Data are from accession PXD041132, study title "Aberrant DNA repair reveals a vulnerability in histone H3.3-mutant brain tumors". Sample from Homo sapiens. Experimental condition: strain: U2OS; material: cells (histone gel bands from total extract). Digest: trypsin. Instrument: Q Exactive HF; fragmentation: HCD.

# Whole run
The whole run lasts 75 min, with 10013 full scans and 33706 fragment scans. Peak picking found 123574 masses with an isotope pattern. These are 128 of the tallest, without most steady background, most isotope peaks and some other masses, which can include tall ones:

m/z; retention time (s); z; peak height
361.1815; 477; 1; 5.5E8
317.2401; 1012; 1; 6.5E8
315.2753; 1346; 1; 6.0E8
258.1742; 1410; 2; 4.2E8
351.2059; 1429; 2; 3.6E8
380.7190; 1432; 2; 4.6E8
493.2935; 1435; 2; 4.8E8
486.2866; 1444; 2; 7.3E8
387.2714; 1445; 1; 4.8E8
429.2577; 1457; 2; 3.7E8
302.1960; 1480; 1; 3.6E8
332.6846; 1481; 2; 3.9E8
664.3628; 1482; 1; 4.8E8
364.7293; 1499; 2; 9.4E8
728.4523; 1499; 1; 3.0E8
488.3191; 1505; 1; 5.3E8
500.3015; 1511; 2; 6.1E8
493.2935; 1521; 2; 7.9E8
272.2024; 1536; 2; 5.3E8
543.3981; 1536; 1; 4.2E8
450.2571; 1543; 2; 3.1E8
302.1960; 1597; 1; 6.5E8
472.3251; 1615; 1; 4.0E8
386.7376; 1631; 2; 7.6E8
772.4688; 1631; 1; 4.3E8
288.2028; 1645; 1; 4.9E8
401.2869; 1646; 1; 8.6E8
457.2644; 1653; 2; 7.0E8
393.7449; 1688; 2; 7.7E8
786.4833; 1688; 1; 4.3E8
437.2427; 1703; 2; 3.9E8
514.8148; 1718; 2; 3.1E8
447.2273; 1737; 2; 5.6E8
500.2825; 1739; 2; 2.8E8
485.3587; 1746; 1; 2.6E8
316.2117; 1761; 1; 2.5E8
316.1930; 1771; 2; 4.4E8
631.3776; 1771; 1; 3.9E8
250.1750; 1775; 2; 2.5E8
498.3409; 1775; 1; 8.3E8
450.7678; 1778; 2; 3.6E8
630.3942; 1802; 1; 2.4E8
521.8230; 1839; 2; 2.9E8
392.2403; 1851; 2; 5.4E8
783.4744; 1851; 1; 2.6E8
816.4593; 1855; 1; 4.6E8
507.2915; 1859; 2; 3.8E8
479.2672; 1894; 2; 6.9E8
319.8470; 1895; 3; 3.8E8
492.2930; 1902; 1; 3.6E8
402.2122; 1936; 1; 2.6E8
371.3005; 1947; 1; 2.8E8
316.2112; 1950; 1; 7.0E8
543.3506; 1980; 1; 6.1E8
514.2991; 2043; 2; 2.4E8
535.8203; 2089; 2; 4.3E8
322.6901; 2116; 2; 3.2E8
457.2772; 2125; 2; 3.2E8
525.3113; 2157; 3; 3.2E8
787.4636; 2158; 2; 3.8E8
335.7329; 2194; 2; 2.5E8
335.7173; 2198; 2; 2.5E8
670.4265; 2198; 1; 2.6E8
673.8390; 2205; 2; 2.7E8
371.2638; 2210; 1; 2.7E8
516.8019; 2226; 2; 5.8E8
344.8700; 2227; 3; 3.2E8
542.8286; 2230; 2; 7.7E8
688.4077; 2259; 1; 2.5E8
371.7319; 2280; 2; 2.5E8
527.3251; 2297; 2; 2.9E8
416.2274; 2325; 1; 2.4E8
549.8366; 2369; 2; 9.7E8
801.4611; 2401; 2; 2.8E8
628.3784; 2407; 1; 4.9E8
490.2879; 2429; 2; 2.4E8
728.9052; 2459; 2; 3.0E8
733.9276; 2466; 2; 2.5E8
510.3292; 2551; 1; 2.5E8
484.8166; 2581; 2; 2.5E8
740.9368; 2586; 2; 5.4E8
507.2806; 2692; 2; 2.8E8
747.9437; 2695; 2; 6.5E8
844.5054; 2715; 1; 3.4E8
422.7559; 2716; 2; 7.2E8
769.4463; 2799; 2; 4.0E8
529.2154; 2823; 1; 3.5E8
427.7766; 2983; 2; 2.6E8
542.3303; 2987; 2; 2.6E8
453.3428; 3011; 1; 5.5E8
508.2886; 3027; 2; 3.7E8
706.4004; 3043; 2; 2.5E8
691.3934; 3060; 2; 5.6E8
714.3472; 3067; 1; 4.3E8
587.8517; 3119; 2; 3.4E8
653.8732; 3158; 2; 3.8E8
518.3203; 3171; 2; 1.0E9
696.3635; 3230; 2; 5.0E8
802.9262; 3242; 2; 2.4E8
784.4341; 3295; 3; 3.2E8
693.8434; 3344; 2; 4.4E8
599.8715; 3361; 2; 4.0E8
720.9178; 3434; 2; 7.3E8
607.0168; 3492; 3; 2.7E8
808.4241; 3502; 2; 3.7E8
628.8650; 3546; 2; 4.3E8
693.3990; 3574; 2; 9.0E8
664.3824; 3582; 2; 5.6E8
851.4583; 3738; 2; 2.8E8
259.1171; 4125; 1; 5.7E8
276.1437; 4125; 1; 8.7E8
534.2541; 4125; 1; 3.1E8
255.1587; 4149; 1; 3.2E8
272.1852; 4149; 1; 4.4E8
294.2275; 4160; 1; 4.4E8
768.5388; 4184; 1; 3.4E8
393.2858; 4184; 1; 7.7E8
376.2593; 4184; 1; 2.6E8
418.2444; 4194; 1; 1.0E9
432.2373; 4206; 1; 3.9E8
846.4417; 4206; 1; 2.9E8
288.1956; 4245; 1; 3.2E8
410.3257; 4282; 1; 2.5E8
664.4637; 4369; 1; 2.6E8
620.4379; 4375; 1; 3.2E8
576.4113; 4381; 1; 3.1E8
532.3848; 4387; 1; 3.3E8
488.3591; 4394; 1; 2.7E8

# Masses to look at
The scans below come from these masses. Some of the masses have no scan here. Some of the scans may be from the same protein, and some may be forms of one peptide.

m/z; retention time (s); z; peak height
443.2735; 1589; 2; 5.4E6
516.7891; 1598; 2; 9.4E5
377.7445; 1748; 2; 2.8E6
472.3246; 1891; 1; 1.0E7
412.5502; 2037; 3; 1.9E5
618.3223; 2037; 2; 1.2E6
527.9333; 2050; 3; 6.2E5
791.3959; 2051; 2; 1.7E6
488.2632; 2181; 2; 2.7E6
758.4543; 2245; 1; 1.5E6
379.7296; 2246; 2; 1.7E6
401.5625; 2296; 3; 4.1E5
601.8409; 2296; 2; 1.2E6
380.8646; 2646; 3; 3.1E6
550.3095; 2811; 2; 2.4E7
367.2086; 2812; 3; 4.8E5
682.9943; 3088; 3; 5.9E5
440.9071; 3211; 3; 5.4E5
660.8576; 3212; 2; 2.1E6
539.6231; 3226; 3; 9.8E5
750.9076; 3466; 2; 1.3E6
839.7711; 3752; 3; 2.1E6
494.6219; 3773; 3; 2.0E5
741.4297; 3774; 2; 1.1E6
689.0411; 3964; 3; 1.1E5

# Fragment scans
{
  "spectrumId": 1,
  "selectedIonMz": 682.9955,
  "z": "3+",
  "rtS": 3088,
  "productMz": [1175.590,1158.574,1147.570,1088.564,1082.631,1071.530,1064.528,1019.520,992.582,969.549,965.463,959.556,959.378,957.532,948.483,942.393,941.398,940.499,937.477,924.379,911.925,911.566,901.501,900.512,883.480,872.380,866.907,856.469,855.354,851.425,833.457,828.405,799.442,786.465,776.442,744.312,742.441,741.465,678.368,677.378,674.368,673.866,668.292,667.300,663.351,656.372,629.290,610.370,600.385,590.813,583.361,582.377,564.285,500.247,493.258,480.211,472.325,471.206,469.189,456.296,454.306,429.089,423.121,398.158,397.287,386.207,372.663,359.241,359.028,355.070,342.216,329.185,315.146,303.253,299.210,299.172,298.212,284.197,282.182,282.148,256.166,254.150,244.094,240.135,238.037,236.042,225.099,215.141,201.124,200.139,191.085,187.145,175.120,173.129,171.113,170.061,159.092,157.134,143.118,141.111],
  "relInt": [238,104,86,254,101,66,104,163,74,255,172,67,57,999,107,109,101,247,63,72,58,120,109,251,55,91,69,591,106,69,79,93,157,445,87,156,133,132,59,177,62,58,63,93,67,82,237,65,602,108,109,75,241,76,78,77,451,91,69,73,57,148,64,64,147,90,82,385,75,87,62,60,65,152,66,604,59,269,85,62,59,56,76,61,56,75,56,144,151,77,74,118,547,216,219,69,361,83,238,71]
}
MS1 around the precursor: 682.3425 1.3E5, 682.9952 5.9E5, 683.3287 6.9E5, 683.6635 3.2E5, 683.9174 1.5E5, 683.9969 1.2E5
Best hit: NK(prop)SNEDQSMGNWQIK(prop)R
Posterior probability: 85%
From: Prelamin-A/C (LMNA, P02545)
Matched peaks: 957.532 = y7, 299.172 = b2, 600.385 = y4, 175.120 = y1, 472.325 = y3, 786.465 = y5, 359.241 = y2, 159.092 = Imm-W, 1088.564 = y8, 900.512 = y6, 940.499 = y7-NH3, 629.290 = b5, 744.312 = b6, 583.361 = y4-NH3, 942.393 = b8-NH3, 855.354 = b7-NH3, 1158.574 = y9-NH3, 941.398 = b8-H2O, 872.380 = b7, 471.206 = b8-H2O^2+, 386.207 = b3, 372.663 = b6^2+, 480.211 = b8^2+, 500.247 = b4, 244.094 = internal NE, 582.377 = y4-H2O, 315.146 = b5^2+, 342.216 = y2-NH3, 282.148 = b2-NH3, 298.212 = internal IK(prop), 883.480 = y6-NH3

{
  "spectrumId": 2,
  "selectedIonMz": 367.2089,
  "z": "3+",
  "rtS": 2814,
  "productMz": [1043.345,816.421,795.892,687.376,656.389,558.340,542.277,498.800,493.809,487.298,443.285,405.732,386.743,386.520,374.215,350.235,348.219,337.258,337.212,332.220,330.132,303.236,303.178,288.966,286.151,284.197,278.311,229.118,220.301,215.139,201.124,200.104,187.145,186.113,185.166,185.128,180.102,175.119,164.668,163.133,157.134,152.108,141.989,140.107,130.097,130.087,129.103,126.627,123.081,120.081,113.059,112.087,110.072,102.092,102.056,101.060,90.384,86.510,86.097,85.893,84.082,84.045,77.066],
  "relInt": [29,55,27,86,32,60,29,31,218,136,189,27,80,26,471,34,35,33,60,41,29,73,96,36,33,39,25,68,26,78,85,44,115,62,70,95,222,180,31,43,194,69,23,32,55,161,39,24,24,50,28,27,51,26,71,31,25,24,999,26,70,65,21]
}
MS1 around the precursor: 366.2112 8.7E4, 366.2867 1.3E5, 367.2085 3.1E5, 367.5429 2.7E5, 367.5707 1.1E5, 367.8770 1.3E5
Best hit: ALVEEALAQR
Posterior probability: 99%
From: MYG1 exonuclease (MYG1, Q9HB07)
Matched peaks: 86.097 = Imm-L/I, 374.215 = y3, 157.134 = a2, 175.119 = y1, 487.298 = y4, 303.178 = y2, 185.128 = b2, 687.376 = y6, 201.124 = internal VE-CO, 102.056 = Imm-E, 229.118 = internal VE, 84.045 = Imm-E-H2O, 558.340 = y5, 816.421 = y7, 200.104 = internal AQ, 284.197 = b3, 286.151 = y2-NH3, 542.277 = b5, 330.132 = internal EEA, 112.087 = Imm-R-NH3

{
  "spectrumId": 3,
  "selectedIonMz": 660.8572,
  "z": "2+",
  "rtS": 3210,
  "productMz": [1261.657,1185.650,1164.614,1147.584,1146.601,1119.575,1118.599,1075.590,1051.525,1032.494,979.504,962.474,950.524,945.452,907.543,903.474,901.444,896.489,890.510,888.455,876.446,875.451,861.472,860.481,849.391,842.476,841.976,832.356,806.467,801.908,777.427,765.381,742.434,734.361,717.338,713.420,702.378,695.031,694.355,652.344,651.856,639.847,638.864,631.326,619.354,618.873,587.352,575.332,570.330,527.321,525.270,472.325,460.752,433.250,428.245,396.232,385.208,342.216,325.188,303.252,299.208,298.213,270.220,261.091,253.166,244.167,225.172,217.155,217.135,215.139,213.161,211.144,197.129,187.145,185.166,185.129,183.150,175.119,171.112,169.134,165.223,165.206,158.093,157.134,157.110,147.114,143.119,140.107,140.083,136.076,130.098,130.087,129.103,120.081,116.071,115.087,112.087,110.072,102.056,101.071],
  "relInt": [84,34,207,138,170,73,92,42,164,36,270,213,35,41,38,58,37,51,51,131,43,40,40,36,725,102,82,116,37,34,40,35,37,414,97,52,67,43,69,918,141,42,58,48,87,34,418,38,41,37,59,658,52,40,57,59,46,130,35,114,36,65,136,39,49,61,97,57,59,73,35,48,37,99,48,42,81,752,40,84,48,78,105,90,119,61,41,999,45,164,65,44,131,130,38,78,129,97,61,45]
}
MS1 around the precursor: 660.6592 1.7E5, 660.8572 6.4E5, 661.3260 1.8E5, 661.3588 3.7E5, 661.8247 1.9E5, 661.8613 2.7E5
Best hit: RLYWDDLK(prop)R
Posterior probability: 90%
From: Transferrin receptor protein 1 (TFRC, P02786)
Matched peaks: 652.344 = parent-NH3^2+, 175.119 = y1, 849.391 = b6, 472.325 = y3, 587.352 = y4, 734.361 = b5, 962.474 = b7, 1164.614 = y8, 1146.601 = b8, 136.076 = Imm-Y, 1051.525 = y7, 651.856 = parent-H2O^2+, 1147.584 = y8-NH3, 270.220 = internal LK(prop)-CO, 888.455 = y6, 342.216 = y2-NH3, 112.087 = Imm-R-NH3, 157.110 = y1-H2O, 832.356 = b6-NH3, 158.093 = y1-NH3, 717.338 = b5-NH3, 1118.599 = a8, 702.378 = y5, 298.213 = internal LK(prop), 253.166 = b2-NH3, 570.330 = y4-NH3, 945.452 = b7-NH3

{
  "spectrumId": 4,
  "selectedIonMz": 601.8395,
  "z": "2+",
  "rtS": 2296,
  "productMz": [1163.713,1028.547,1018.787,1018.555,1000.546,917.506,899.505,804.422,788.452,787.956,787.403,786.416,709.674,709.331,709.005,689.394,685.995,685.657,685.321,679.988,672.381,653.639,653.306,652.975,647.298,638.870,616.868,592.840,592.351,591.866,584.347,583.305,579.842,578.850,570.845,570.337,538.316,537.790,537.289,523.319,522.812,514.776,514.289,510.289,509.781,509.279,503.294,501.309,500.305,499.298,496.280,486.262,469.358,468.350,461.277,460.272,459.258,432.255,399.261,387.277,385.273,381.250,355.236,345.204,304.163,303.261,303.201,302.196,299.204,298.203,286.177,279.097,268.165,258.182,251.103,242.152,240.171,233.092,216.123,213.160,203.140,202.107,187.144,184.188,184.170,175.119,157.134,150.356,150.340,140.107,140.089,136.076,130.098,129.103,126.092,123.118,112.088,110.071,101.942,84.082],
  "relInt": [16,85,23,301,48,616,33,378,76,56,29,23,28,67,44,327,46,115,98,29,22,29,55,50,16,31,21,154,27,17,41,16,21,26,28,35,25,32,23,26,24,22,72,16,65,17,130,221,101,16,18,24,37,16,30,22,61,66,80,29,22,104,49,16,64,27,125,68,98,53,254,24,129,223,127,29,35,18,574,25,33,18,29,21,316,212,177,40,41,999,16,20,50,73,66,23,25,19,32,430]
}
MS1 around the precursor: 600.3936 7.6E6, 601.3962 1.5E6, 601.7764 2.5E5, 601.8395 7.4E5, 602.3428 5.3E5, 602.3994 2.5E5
Best hit: K(prop)TLDSVAKER
Posterior probability: 90%
From: Prelamin-A/C (LMNA, P02545)
Matched peaks: 917.506 = y8, 84.082 = Imm-K-NH3, 804.422 = y7, 689.394 = y6, 1018.555 = y9, 286.177 = b2, 258.182 = a2, 175.119 = y1, 157.134 = a1, 592.840 = parent-H2O^2+, 503.294 = y4, 268.165 = b2-H2O, 381.250 = b3-H2O, 399.261 = b3, 514.289 = b4, 432.255 = y3, 509.781 = y9^2+, 304.163 = y2, 459.258 = y8^2+, 1000.546 = y9-H2O, 584.347 = y5-H2O, 787.403 = y7-NH3, 112.088 = Imm-R-NH3, 786.416 = y7-H2O, 496.280 = b4-H2O, 583.305 = b5-H2O, 345.204 = y6^2+

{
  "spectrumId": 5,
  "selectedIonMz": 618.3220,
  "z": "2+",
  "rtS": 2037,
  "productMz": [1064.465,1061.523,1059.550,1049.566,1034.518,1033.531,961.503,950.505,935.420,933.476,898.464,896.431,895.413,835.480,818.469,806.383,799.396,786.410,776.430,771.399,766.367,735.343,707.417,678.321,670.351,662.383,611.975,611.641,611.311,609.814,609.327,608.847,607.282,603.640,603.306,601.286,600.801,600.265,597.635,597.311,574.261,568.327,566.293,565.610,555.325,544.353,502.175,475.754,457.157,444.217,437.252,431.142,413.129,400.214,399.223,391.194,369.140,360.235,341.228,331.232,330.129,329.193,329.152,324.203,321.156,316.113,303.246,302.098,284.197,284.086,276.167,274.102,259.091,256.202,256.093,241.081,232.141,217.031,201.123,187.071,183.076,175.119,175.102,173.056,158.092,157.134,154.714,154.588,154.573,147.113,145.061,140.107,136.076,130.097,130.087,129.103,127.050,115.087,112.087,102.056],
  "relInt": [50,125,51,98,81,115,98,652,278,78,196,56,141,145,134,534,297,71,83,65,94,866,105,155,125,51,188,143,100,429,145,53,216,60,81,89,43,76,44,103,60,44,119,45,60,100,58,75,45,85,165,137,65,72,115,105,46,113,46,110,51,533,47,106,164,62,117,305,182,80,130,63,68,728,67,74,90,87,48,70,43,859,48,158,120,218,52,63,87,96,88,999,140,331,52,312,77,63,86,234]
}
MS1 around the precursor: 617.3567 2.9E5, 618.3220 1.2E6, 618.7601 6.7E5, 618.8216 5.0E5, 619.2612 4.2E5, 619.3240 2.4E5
Best hit: K(prop)REAEEVYR
Posterior probability: 85%
From: Putative RNA-binding protein Luc7-like 2 (LUC7L2, Q9Y383)
Matched peaks: 175.119 = y1, 609.814 = parent-NH3^2+, 799.396 = b6, 102.056 = Imm-E, 157.134 = a1, 898.464 = b7, 437.252 = y3, 321.156 = y2-NH3, 609.327 = parent-H2O^2+, 895.413 = y7, 136.076 = Imm-Y, 1061.523 = b8, 670.351 = b5, 158.092 = y1-NH3, 566.293 = y4, 1033.531 = a8, 324.203 = b2-NH3, 391.194 = b6-H2O^2+, 766.367 = y6, 112.087 = Imm-R-NH3, 771.399 = a6, 330.129 = internal EAE, 341.228 = b2

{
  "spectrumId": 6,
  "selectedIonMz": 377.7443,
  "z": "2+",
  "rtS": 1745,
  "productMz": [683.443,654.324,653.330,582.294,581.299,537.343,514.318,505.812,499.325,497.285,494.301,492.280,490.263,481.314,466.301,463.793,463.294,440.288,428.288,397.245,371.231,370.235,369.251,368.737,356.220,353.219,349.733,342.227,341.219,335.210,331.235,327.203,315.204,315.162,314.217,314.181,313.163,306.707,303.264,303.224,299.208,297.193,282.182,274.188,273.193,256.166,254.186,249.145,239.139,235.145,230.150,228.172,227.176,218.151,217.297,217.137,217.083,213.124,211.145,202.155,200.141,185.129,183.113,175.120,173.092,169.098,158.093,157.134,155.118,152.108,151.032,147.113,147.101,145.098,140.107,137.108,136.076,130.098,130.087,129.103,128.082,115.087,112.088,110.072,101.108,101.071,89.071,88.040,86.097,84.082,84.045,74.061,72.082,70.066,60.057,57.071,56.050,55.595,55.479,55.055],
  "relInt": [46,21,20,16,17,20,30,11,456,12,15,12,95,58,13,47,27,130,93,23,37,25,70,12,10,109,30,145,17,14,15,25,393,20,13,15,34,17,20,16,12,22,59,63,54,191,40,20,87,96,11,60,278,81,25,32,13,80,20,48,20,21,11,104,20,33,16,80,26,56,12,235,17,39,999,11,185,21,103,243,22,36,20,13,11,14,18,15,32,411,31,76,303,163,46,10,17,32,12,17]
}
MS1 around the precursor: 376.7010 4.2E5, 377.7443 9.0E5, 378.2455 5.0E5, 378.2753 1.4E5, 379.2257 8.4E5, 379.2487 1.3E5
Best hit: LAAK(prop)APK
Posterior probability: 65%
Close rivals: LAAK(prop)PAK, 20%
Two adjacent residues could be the other way round.
From: SWI/SNF-related matrix-associated actin-dependent regulator of chromatin subfamily A member 1 (SMARCA1, P28370), if the peptide is right
Matched peaks for the first candidate: 499.325 = y4, 84.082 = Imm-K-NH3, 315.204 = y3, 129.103 = y1-H2O, 147.113 = y1, 256.166 = b3, 70.066 = Imm-P, 440.288 = b4, 353.219 = internal K(prop)AP, 130.087 = y1-NH3, 157.134 = a2, 228.172 = a3, 481.314 = y4-H2O, 86.097 = Imm-L/I, 327.203 = internal AAK(prop), 297.193 = y3-H2O, 185.129 = b2, 494.301 = b5-NH3, 368.737 = parent-H2O^2+, 101.108 = Imm-K

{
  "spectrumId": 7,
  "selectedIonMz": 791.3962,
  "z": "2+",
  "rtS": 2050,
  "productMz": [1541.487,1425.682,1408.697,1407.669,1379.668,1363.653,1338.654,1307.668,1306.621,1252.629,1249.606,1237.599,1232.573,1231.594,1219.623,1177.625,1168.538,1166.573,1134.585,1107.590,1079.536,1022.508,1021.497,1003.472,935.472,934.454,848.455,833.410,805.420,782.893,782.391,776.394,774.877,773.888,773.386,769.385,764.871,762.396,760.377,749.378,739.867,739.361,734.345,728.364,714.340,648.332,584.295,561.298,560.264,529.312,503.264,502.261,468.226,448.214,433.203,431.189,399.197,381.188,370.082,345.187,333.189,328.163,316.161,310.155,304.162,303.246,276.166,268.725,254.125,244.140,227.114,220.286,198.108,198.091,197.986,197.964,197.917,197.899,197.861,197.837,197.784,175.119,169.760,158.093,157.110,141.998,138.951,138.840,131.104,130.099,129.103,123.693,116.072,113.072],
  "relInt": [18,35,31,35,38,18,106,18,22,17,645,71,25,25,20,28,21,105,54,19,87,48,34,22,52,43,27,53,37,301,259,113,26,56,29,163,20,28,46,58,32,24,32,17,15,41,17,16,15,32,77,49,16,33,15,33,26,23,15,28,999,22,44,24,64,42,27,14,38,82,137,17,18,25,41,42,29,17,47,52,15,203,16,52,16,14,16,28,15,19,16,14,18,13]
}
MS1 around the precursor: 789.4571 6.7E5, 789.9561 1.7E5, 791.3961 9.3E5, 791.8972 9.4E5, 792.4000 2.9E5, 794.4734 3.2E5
Best hit: SRTASGSSVTSLDGTR
Posterior probability: 99%
From: Protein NDRG1 (NDRG1, Q92597)
Matched peaks: 333.189 = y3, 1249.606 = b13, 782.893 = parent-NH3^2+, 782.391 = parent-H2O^2+, 175.119 = y1, 227.114 = b2-NH3, 1338.654 = y14, 1166.573 = y12, 1079.536 = y11, 244.140 = b2, 503.264 = b5, 1237.599 = y13, 749.378 = y7, 1134.585 = b12, 833.410 = b9, 935.472 = y9, 158.093 = y1-NH3, 1022.508 = y10, 316.161 = y3-NH3, 934.454 = b10, 648.332 = y6, 1379.668 = a15, 805.420 = a9, 1407.669 = b15, 1021.497 = b11, 448.214 = y4, 431.189 = y4-NH3, 734.345 = b8, 739.867 = y15-NH3^2+ iso1, 345.187 = b3, 276.166 = y2, 848.455 = y8, 399.197 = b4-NH3, 1232.573 = b13-NH3, 1231.594 = b13-H2O, 739.361 = y15-NH3^2+, 1003.472 = b11-H2O, 328.163 = b3-NH3, 1306.621 = b14, 157.110 = y1-H2O, 561.298 = y5

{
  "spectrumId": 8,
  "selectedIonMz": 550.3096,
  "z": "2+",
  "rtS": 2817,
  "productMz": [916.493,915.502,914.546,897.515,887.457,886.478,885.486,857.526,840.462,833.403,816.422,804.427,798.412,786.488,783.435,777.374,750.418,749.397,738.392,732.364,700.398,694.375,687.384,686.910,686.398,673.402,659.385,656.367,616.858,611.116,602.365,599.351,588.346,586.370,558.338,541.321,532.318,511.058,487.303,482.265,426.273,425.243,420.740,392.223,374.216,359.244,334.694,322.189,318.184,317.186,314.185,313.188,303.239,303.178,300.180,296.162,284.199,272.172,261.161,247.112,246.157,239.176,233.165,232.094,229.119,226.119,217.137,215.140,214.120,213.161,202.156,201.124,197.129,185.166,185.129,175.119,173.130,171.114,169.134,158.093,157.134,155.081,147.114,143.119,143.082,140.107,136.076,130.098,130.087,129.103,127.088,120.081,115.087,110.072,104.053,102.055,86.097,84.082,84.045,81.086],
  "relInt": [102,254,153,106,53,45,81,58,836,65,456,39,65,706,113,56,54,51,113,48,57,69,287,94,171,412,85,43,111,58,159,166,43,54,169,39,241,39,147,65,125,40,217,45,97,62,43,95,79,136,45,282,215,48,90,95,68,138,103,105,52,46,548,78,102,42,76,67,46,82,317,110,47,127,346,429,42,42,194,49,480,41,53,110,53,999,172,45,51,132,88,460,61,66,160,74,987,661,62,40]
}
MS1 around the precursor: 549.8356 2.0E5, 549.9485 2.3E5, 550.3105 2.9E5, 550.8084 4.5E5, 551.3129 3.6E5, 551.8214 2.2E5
The same neutral mass as scan 2, in a different charge state and at about the same time. Shared peaks include that scan's b3, y1, y2, y3, y4, y5, y6 and y7.
Best hit: ALVEEALAQR
Posterior probability: 99%
From: MYG1 exonuclease (MYG1, Q9HB07)
Matched peaks: 86.097 = Imm-L/I, 157.134 = a2, 816.422 = y7, 175.119 = y1, 185.129 = b2, 687.384 = y6, 313.188 = internal LAQ, 915.502 = y8, 558.338 = y5, 487.303 = y4, 374.216 = y3, 102.055 = Imm-E, 284.199 = b3, 798.412 = y7-H2O, 84.045 = Imm-E-H2O, 158.093 = y1-NH3, 303.178 = y2

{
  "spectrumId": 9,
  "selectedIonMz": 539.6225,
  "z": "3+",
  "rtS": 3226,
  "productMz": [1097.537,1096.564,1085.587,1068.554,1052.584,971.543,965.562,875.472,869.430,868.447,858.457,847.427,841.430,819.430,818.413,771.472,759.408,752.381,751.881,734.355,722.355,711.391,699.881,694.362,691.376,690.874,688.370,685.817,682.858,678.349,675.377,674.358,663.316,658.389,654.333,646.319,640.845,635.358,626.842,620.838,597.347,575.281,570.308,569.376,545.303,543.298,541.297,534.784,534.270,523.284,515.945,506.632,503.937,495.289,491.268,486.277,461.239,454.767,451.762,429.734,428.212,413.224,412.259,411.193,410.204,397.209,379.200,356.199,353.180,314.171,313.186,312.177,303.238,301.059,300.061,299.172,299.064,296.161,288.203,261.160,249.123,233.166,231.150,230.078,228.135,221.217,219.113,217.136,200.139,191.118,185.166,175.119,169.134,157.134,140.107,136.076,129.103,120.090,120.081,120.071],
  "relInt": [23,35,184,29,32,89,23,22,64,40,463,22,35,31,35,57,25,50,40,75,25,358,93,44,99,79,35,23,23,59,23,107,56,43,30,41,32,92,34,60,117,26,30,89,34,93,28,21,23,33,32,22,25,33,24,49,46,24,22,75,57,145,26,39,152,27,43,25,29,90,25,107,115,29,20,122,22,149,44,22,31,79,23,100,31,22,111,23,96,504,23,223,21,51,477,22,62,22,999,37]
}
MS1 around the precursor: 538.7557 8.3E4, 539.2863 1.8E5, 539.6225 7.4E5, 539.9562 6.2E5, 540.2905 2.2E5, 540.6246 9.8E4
Best hit: AFEK(prop)NIFNK(prop)THR
Posterior probability: 90%
From: Coatomer subunit zeta-1 (COPZ1, P61923)
Matched peaks: 120.081 = Imm-F, 191.118 = a2, 858.457 = y6, 711.391 = y5, 175.119 = y1, 1085.587 = y8, 410.204 = internal EK(prop)N-H2O, 296.161 = internal EK(prop)-H2O, 413.224 = y3, 299.172 = internal K(prop)N, 597.347 = y4, 219.113 = b2, 312.177 = y2, 691.376 = y10-H2O^2+ iso1, 200.139 = internal NI-CO, 699.881 = y10^2+, 543.298 = y8^2+, 635.358 = y9^2+, 314.171 = internal EK(prop), 971.543 = y7, 233.166 = internal IF-CO, 690.874 = y10-H2O^2+, 429.734 = y6^2+, 428.212 = internal EK(prop)N, 486.277 = y7^2+, 461.239 = internal FEK(prop), 694.362 = y5-NH3, 646.319 = b5, 841.430 = y6-NH3, 626.842 = y9-NH3^2+, 515.945 = y11^3+, 228.135 = internal NI, 1068.554 = y8-NH3, 541.297 = internal EK(prop)NI, 575.281 = internal FEK(prop)N, 412.259 = internal K(prop)NI, 759.408 = b6, 356.199 = y5^2+, 261.160 = internal IF, 534.784 = y8-NH3^2+

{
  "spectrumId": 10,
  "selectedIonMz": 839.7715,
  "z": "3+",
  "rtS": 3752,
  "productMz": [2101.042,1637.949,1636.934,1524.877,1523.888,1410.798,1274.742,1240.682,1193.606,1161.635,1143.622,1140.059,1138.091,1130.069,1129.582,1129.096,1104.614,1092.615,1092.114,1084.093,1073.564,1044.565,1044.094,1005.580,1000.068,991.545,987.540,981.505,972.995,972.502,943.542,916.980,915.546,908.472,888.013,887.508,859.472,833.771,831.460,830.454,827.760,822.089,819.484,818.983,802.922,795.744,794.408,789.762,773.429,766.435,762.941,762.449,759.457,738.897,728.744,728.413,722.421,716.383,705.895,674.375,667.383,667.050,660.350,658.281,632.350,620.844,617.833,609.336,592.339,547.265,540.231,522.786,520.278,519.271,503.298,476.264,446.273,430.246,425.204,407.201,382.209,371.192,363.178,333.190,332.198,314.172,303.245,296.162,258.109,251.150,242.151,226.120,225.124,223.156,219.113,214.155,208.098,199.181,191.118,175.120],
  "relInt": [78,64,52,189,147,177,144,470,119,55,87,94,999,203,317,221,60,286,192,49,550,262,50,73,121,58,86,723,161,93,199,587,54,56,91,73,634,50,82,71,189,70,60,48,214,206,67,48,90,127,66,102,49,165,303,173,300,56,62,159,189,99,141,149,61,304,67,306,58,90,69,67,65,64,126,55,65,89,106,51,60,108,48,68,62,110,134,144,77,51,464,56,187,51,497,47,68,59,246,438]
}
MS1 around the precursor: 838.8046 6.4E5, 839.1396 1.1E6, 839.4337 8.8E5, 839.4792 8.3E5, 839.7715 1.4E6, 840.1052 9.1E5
Best hit: LQEK(prop)EDLQELNDRLAVYIDR as its M+1 isotope
Posterior probability: 90%
From: Prelamin-A/C (LMNA, P02545)
Matched peaks: 1138.091 = y18^2+, 981.505 = y16^2+, 859.472 = y14^2+, 916.980 = y15^2+, 1073.564 = y17^2+, 242.151 = b2, 175.120 = y1, 1129.582 = y18-NH3^2+, 802.922 = y13^2+, 225.124 = b2-NH3, 738.897 = y12^2+, 972.995 = y16-NH3^2+, 674.375 = y11^2+, 296.162 = internal EK(prop)-H2O, 503.298 = y8^2+, 1193.606 = y19-NH3^2+, 314.172 = internal EK(prop), 371.192 = b3, 972.502 = y16-H2O^2+, 258.109 = internal QE, 1005.580 = y8, 333.190 = y5^2+, 794.408 = y13-NH3^2+, 617.833 = y10^2+, 908.472 = y15-NH3^2+, 833.771 = parent-NH3^3+, 214.155 = a2

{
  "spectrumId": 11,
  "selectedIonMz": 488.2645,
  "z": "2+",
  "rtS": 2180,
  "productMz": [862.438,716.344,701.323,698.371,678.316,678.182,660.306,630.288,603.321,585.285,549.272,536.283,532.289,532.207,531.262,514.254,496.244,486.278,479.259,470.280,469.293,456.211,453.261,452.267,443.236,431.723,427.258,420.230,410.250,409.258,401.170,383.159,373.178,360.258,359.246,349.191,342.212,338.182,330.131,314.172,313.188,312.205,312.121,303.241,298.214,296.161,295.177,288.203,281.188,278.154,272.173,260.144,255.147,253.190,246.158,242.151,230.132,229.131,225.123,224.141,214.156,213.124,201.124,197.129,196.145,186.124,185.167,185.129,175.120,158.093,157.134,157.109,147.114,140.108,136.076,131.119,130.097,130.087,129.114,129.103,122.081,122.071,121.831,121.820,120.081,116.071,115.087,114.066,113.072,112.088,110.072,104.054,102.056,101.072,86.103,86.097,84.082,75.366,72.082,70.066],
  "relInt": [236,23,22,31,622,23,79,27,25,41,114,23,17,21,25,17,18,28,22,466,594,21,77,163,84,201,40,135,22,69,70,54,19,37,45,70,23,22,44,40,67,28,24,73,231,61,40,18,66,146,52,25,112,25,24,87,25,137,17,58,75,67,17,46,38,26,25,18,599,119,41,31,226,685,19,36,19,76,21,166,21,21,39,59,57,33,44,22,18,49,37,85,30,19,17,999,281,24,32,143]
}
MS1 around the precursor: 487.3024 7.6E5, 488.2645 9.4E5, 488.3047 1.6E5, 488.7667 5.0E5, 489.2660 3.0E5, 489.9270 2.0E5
Best hit: LK(prop)EEAAMK
Posterior probability: 90%
From: Protein FAM162A (FAM162A, Q96A26)
Matched peaks: 86.097 = Imm-L/I, 678.316 = y6, 84.082 = Imm-K-NH3, 862.438 = y7, 298.214 = b2, 147.114 = y1, 431.723 = y7^2+, 129.103 = y1-H2O, 278.154 = y2, 420.230 = y4, 549.272 = y5, 104.054 = Imm-M, 660.306 = y6-H2O, 130.087 = y1-NH3, 349.191 = y3, 401.170 = internal EEAA, 281.188 = b2-NH3, 330.131 = internal EEA, 314.172 = b5^2+, 427.258 = b3, 698.371 = b6, 102.056 = Imm-E, 260.144 = y2-H2O, 531.262 = y5-H2O, 312.121 = internal EEA-H2O, 479.259 = parent-H2O^2+, 514.254 = internal K(prop)EEA

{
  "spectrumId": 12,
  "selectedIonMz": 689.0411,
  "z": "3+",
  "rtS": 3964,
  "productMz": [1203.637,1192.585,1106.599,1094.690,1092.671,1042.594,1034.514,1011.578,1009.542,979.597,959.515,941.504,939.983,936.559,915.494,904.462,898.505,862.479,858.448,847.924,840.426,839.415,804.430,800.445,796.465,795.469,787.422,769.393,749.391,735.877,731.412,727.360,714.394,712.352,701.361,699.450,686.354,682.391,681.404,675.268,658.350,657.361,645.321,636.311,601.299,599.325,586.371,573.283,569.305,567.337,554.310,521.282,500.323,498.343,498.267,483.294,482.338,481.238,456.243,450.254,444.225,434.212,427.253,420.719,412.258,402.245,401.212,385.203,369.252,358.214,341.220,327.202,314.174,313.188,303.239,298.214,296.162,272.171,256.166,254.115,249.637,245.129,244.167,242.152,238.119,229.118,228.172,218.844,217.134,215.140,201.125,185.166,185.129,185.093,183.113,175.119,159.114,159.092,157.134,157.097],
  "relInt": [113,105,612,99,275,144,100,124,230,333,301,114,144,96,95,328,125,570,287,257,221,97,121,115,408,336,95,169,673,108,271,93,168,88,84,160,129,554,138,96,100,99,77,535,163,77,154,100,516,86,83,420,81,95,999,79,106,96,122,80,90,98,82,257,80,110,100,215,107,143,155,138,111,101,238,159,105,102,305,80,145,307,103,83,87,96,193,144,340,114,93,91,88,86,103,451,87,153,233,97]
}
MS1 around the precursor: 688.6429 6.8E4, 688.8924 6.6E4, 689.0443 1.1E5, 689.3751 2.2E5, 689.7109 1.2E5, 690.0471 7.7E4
Best hit: VGK(prop)AAK(prop)EYPFILDAFQR
Posterior probability: 85%
From: Exosome RNA helicase MTR4 (MTREX, P42285)
Matched peaks: 749.391 = y6, 1106.599 = y9, 862.479 = y7, 636.311 = y5, 175.119 = y1, 521.282 = y4, 796.465 = b7, 959.515 = b8, 1009.542 = y8, 341.220 = b3, 358.214 = internal PFI, 327.202 = internal K(prop)AA, 456.243 = internal AAK(prop)E, 941.504 = b8-H2O, 1203.637 = b10, 313.188 = internal GK(prop)A, 657.361 = internal PFILDA, 157.097 = b2, 242.152 = b5^2+, 450.254 = y3, 412.258 = b4, 483.294 = b5

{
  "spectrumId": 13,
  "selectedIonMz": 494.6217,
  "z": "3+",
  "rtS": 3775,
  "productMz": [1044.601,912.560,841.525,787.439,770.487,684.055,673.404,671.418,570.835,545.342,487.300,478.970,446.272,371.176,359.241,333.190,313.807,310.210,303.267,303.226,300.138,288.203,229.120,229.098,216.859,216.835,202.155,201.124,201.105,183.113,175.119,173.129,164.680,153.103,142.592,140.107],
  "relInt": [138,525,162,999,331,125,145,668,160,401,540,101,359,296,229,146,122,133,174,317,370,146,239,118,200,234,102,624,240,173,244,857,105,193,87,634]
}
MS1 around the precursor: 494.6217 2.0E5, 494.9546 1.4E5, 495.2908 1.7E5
Best hit: EVIPMAAVK(prop)QALR
Posterior probability: 90%
From: Bcl-2-like protein 1 (BCL2L1, Q07817)
Matched peaks: 671.418 = y5, 201.124 = a2, 487.300 = y4, 912.560 = y8, 300.138 = internal PMA, 770.487 = y6, 371.176 = internal PMAA, 175.119 = y1, 229.120 = b2, 359.241 = y3, 841.525 = y7, 570.835 = y10^2+, 288.203 = y2

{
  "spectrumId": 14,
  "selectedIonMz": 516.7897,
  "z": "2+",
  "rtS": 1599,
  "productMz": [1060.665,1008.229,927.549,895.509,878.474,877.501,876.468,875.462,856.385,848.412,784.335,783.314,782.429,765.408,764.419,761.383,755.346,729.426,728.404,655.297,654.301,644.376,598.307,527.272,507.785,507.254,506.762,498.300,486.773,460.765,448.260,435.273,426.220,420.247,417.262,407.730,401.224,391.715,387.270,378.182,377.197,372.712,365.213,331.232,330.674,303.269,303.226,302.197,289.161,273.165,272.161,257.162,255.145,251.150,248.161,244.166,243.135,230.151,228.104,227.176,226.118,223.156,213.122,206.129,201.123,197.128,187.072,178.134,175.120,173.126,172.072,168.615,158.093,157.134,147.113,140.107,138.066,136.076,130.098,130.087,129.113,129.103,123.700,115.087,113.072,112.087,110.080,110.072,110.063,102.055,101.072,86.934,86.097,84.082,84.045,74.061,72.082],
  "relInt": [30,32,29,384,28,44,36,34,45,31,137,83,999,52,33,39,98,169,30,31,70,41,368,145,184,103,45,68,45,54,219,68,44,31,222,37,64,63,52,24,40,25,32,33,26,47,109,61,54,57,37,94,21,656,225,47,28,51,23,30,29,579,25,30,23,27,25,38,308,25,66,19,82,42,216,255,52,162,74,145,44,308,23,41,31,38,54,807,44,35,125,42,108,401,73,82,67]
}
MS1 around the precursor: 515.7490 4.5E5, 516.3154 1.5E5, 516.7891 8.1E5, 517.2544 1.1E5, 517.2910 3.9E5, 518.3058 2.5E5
Best hit: HLK(prop)ATHGGR
Posterior probability: 90%
From: Adenine phosphoribosyltransferase (APRT, P07741)
Matched peaks: 782.429 = y7, 110.072 = Imm-H, 251.150 = b2, 223.156 = a2, 895.509 = y8, 598.307 = y6, 175.120 = y1, 417.262 = b3-H2O, 448.260 = y8^2+, 507.785 = parent-H2O^2+, 527.272 = y5, 86.097 = Imm-L/I, 158.093 = y1-NH3, 74.061 = Imm-T, 435.273 = b3, 401.224 = b7^2+, 391.715 = y7^2+, 289.161 = y3, 765.408 = y7-NH3, 129.113 = Imm-R, 877.501 = y8-H2O, 426.220 = y4, 112.087 = Imm-R-NH3, 764.419 = y7-H2O, 372.712 = b6^2+

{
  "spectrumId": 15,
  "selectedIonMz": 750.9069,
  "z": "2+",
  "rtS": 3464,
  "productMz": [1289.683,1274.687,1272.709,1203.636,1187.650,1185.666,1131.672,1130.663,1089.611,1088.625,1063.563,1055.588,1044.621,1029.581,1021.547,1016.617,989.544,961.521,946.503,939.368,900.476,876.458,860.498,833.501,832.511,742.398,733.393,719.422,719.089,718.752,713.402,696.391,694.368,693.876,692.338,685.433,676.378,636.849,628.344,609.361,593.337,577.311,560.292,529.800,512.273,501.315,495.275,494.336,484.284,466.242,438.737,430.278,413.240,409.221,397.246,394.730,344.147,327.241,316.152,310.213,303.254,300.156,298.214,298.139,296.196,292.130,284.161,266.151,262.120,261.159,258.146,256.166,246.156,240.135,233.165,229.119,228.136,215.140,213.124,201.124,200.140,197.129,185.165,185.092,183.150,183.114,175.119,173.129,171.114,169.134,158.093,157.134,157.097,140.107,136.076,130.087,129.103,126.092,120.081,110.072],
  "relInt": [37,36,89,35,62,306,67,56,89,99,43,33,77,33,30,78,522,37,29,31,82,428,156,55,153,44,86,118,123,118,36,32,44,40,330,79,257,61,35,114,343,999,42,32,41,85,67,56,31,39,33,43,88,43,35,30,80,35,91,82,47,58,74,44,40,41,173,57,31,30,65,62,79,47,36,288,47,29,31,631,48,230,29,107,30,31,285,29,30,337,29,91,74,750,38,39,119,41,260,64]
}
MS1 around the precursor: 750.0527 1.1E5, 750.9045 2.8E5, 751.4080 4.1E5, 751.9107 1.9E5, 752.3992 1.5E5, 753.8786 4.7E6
Best hit: DISPVLK(prop)DPASFR
Posterior probability: 90%
From: Adenine phosphoribosyltransferase (APRT, P07741)
Matched peaks: 577.311 = y5, 201.124 = a2, 989.544 = y8, 876.458 = y7, 593.337 = y10^2+, 169.134 = internal PV-CO, 692.338 = y6, 1185.666 = y10, 229.119 = b2, 175.119 = y1, 120.081 = Imm-F, 197.129 = internal PV, 284.161 = internal SPV, 609.361 = internal PVLK(prop)D, 185.092 = internal SP, 316.152 = b3, 1272.709 = y11, 413.240 = internal LK(prop)D, 310.213 = internal PVL, 298.214 = internal LK(prop), 157.097 = internal SP-CO, 495.275 = y8^2+, 636.849 = y11^2+, 300.156 = internal K(prop)D, 266.151 = internal SPV-H2O, 494.336 = internal PVLK(prop), 298.139 = b3-H2O, 742.398 = parent-NH3^2+, 409.221 = y3, 512.273 = b5, 397.246 = internal ISPV, 628.344 = y11-NH3^2+, 438.737 = y7^2+, 158.093 = y1-NH3

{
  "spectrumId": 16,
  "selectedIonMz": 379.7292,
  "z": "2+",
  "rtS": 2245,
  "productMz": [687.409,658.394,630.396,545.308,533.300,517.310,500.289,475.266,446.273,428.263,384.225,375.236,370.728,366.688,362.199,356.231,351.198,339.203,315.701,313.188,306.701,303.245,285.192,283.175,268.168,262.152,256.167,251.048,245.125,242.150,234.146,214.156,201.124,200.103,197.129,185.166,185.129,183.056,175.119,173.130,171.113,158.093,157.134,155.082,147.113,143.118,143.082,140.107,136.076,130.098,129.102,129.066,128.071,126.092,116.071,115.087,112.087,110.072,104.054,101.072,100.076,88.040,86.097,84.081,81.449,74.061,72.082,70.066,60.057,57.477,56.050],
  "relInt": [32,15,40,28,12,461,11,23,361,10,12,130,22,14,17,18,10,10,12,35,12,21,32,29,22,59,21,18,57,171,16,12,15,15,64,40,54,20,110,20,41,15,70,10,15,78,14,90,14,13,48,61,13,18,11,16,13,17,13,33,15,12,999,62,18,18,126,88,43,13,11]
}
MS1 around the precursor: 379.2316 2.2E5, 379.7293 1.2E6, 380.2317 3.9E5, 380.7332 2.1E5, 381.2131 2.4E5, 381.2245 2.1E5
Best hit: AGLAAISR
Posterior probability: 99%
From: AN1-type zinc finger protein 2B (ZFAND2B, Q8WV99)
Matched peaks: 86.097 = Imm-L/I, 517.310 = y5, 446.273 = y4, 242.150 = b3, 375.236 = y3, 175.119 = y1, 143.118 = internal GL-CO, 157.134 = internal LA-CO, 129.066 = b2, 262.152 = y2, 245.125 = y2-NH3, 185.129 = internal LA, 171.113 = internal GL, 630.396 = y6, 313.188 = b4, 101.072 = a2, 285.192 = a4, 370.728 = parent-H2O^2+, 256.167 = internal LAA, 173.130 = internal IS-CO, 356.231 = a5, 115.087 = internal AA-CO, 158.093 = y1-NH3, 201.124 = internal IS, 143.082 = internal AA, 112.087 = Imm-R-NH3, 214.156 = a3, 315.701 = y6^2+, 384.225 = b5, 500.289 = y5-NH3, 428.263 = y4-H2O

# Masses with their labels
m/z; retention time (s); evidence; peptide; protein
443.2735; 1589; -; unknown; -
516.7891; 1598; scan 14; HLK(prop)ATHGGR; APRT
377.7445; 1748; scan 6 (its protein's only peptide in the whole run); LAAK(prop)APK (uncertain); SMARCA1, if the peptide is right (rests on one peptide)
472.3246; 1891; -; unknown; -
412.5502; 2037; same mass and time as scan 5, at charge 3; K(prop)REAEEVYR; LUC7L2
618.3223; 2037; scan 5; K(prop)REAEEVYR; LUC7L2
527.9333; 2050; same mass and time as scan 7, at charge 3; SRTASGSSVTSLDGTR; NDRG1
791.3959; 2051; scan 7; SRTASGSSVTSLDGTR; NDRG1
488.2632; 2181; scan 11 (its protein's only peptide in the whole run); LK(prop)EEAAMK; FAM162A (rests on one peptide)
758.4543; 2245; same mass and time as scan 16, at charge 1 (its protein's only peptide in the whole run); AGLAAISR; ZFAND2B (rests on one peptide)
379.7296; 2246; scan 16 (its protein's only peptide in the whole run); AGLAAISR; ZFAND2B (rests on one peptide)
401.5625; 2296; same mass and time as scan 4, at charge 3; K(prop)TLDSVAKER; LMNA
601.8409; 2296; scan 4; K(prop)TLDSVAKER; LMNA
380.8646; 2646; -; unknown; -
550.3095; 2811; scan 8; ALVEEALAQR; MYG1
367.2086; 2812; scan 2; ALVEEALAQR; MYG1
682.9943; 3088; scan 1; NK(prop)SNEDQSMGNWQIK(prop)R; LMNA
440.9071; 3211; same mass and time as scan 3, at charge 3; RLYWDDLK(prop)R; TFRC
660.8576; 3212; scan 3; RLYWDDLK(prop)R; TFRC
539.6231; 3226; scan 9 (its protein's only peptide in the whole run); AFEK(prop)NIFNK(prop)THR; COPZ1 (rests on one peptide)
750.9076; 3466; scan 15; DISPVLK(prop)DPASFR; APRT
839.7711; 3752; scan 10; LQEK(prop)EDLQELNDRLAVYIDR as its M+1 isotope; LMNA
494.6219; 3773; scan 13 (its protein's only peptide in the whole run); EVIPMAAVK(prop)QALR; BCL2L1 (rests on one peptide)
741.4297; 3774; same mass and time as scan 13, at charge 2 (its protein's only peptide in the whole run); EVIPMAAVK(prop)QALR; BCL2L1 (rests on one peptide)
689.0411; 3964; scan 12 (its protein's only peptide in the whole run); VGK(prop)AAK(prop)EYPFILDAFQR; MTREX (rests on one peptide)

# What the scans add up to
- Scans 1, 4 and 10: 3 peptides of Prelamin-A/C (LMNA, P02545). These scans cover residues 29-48, 90-99 and 456-471 of its 664 residues.
- Scans 14 and 15: 2 peptides of Adenine phosphoribosyltransferase (APRT, P07741). These scans cover residues 28-40 and 49-57 of its 180 residues.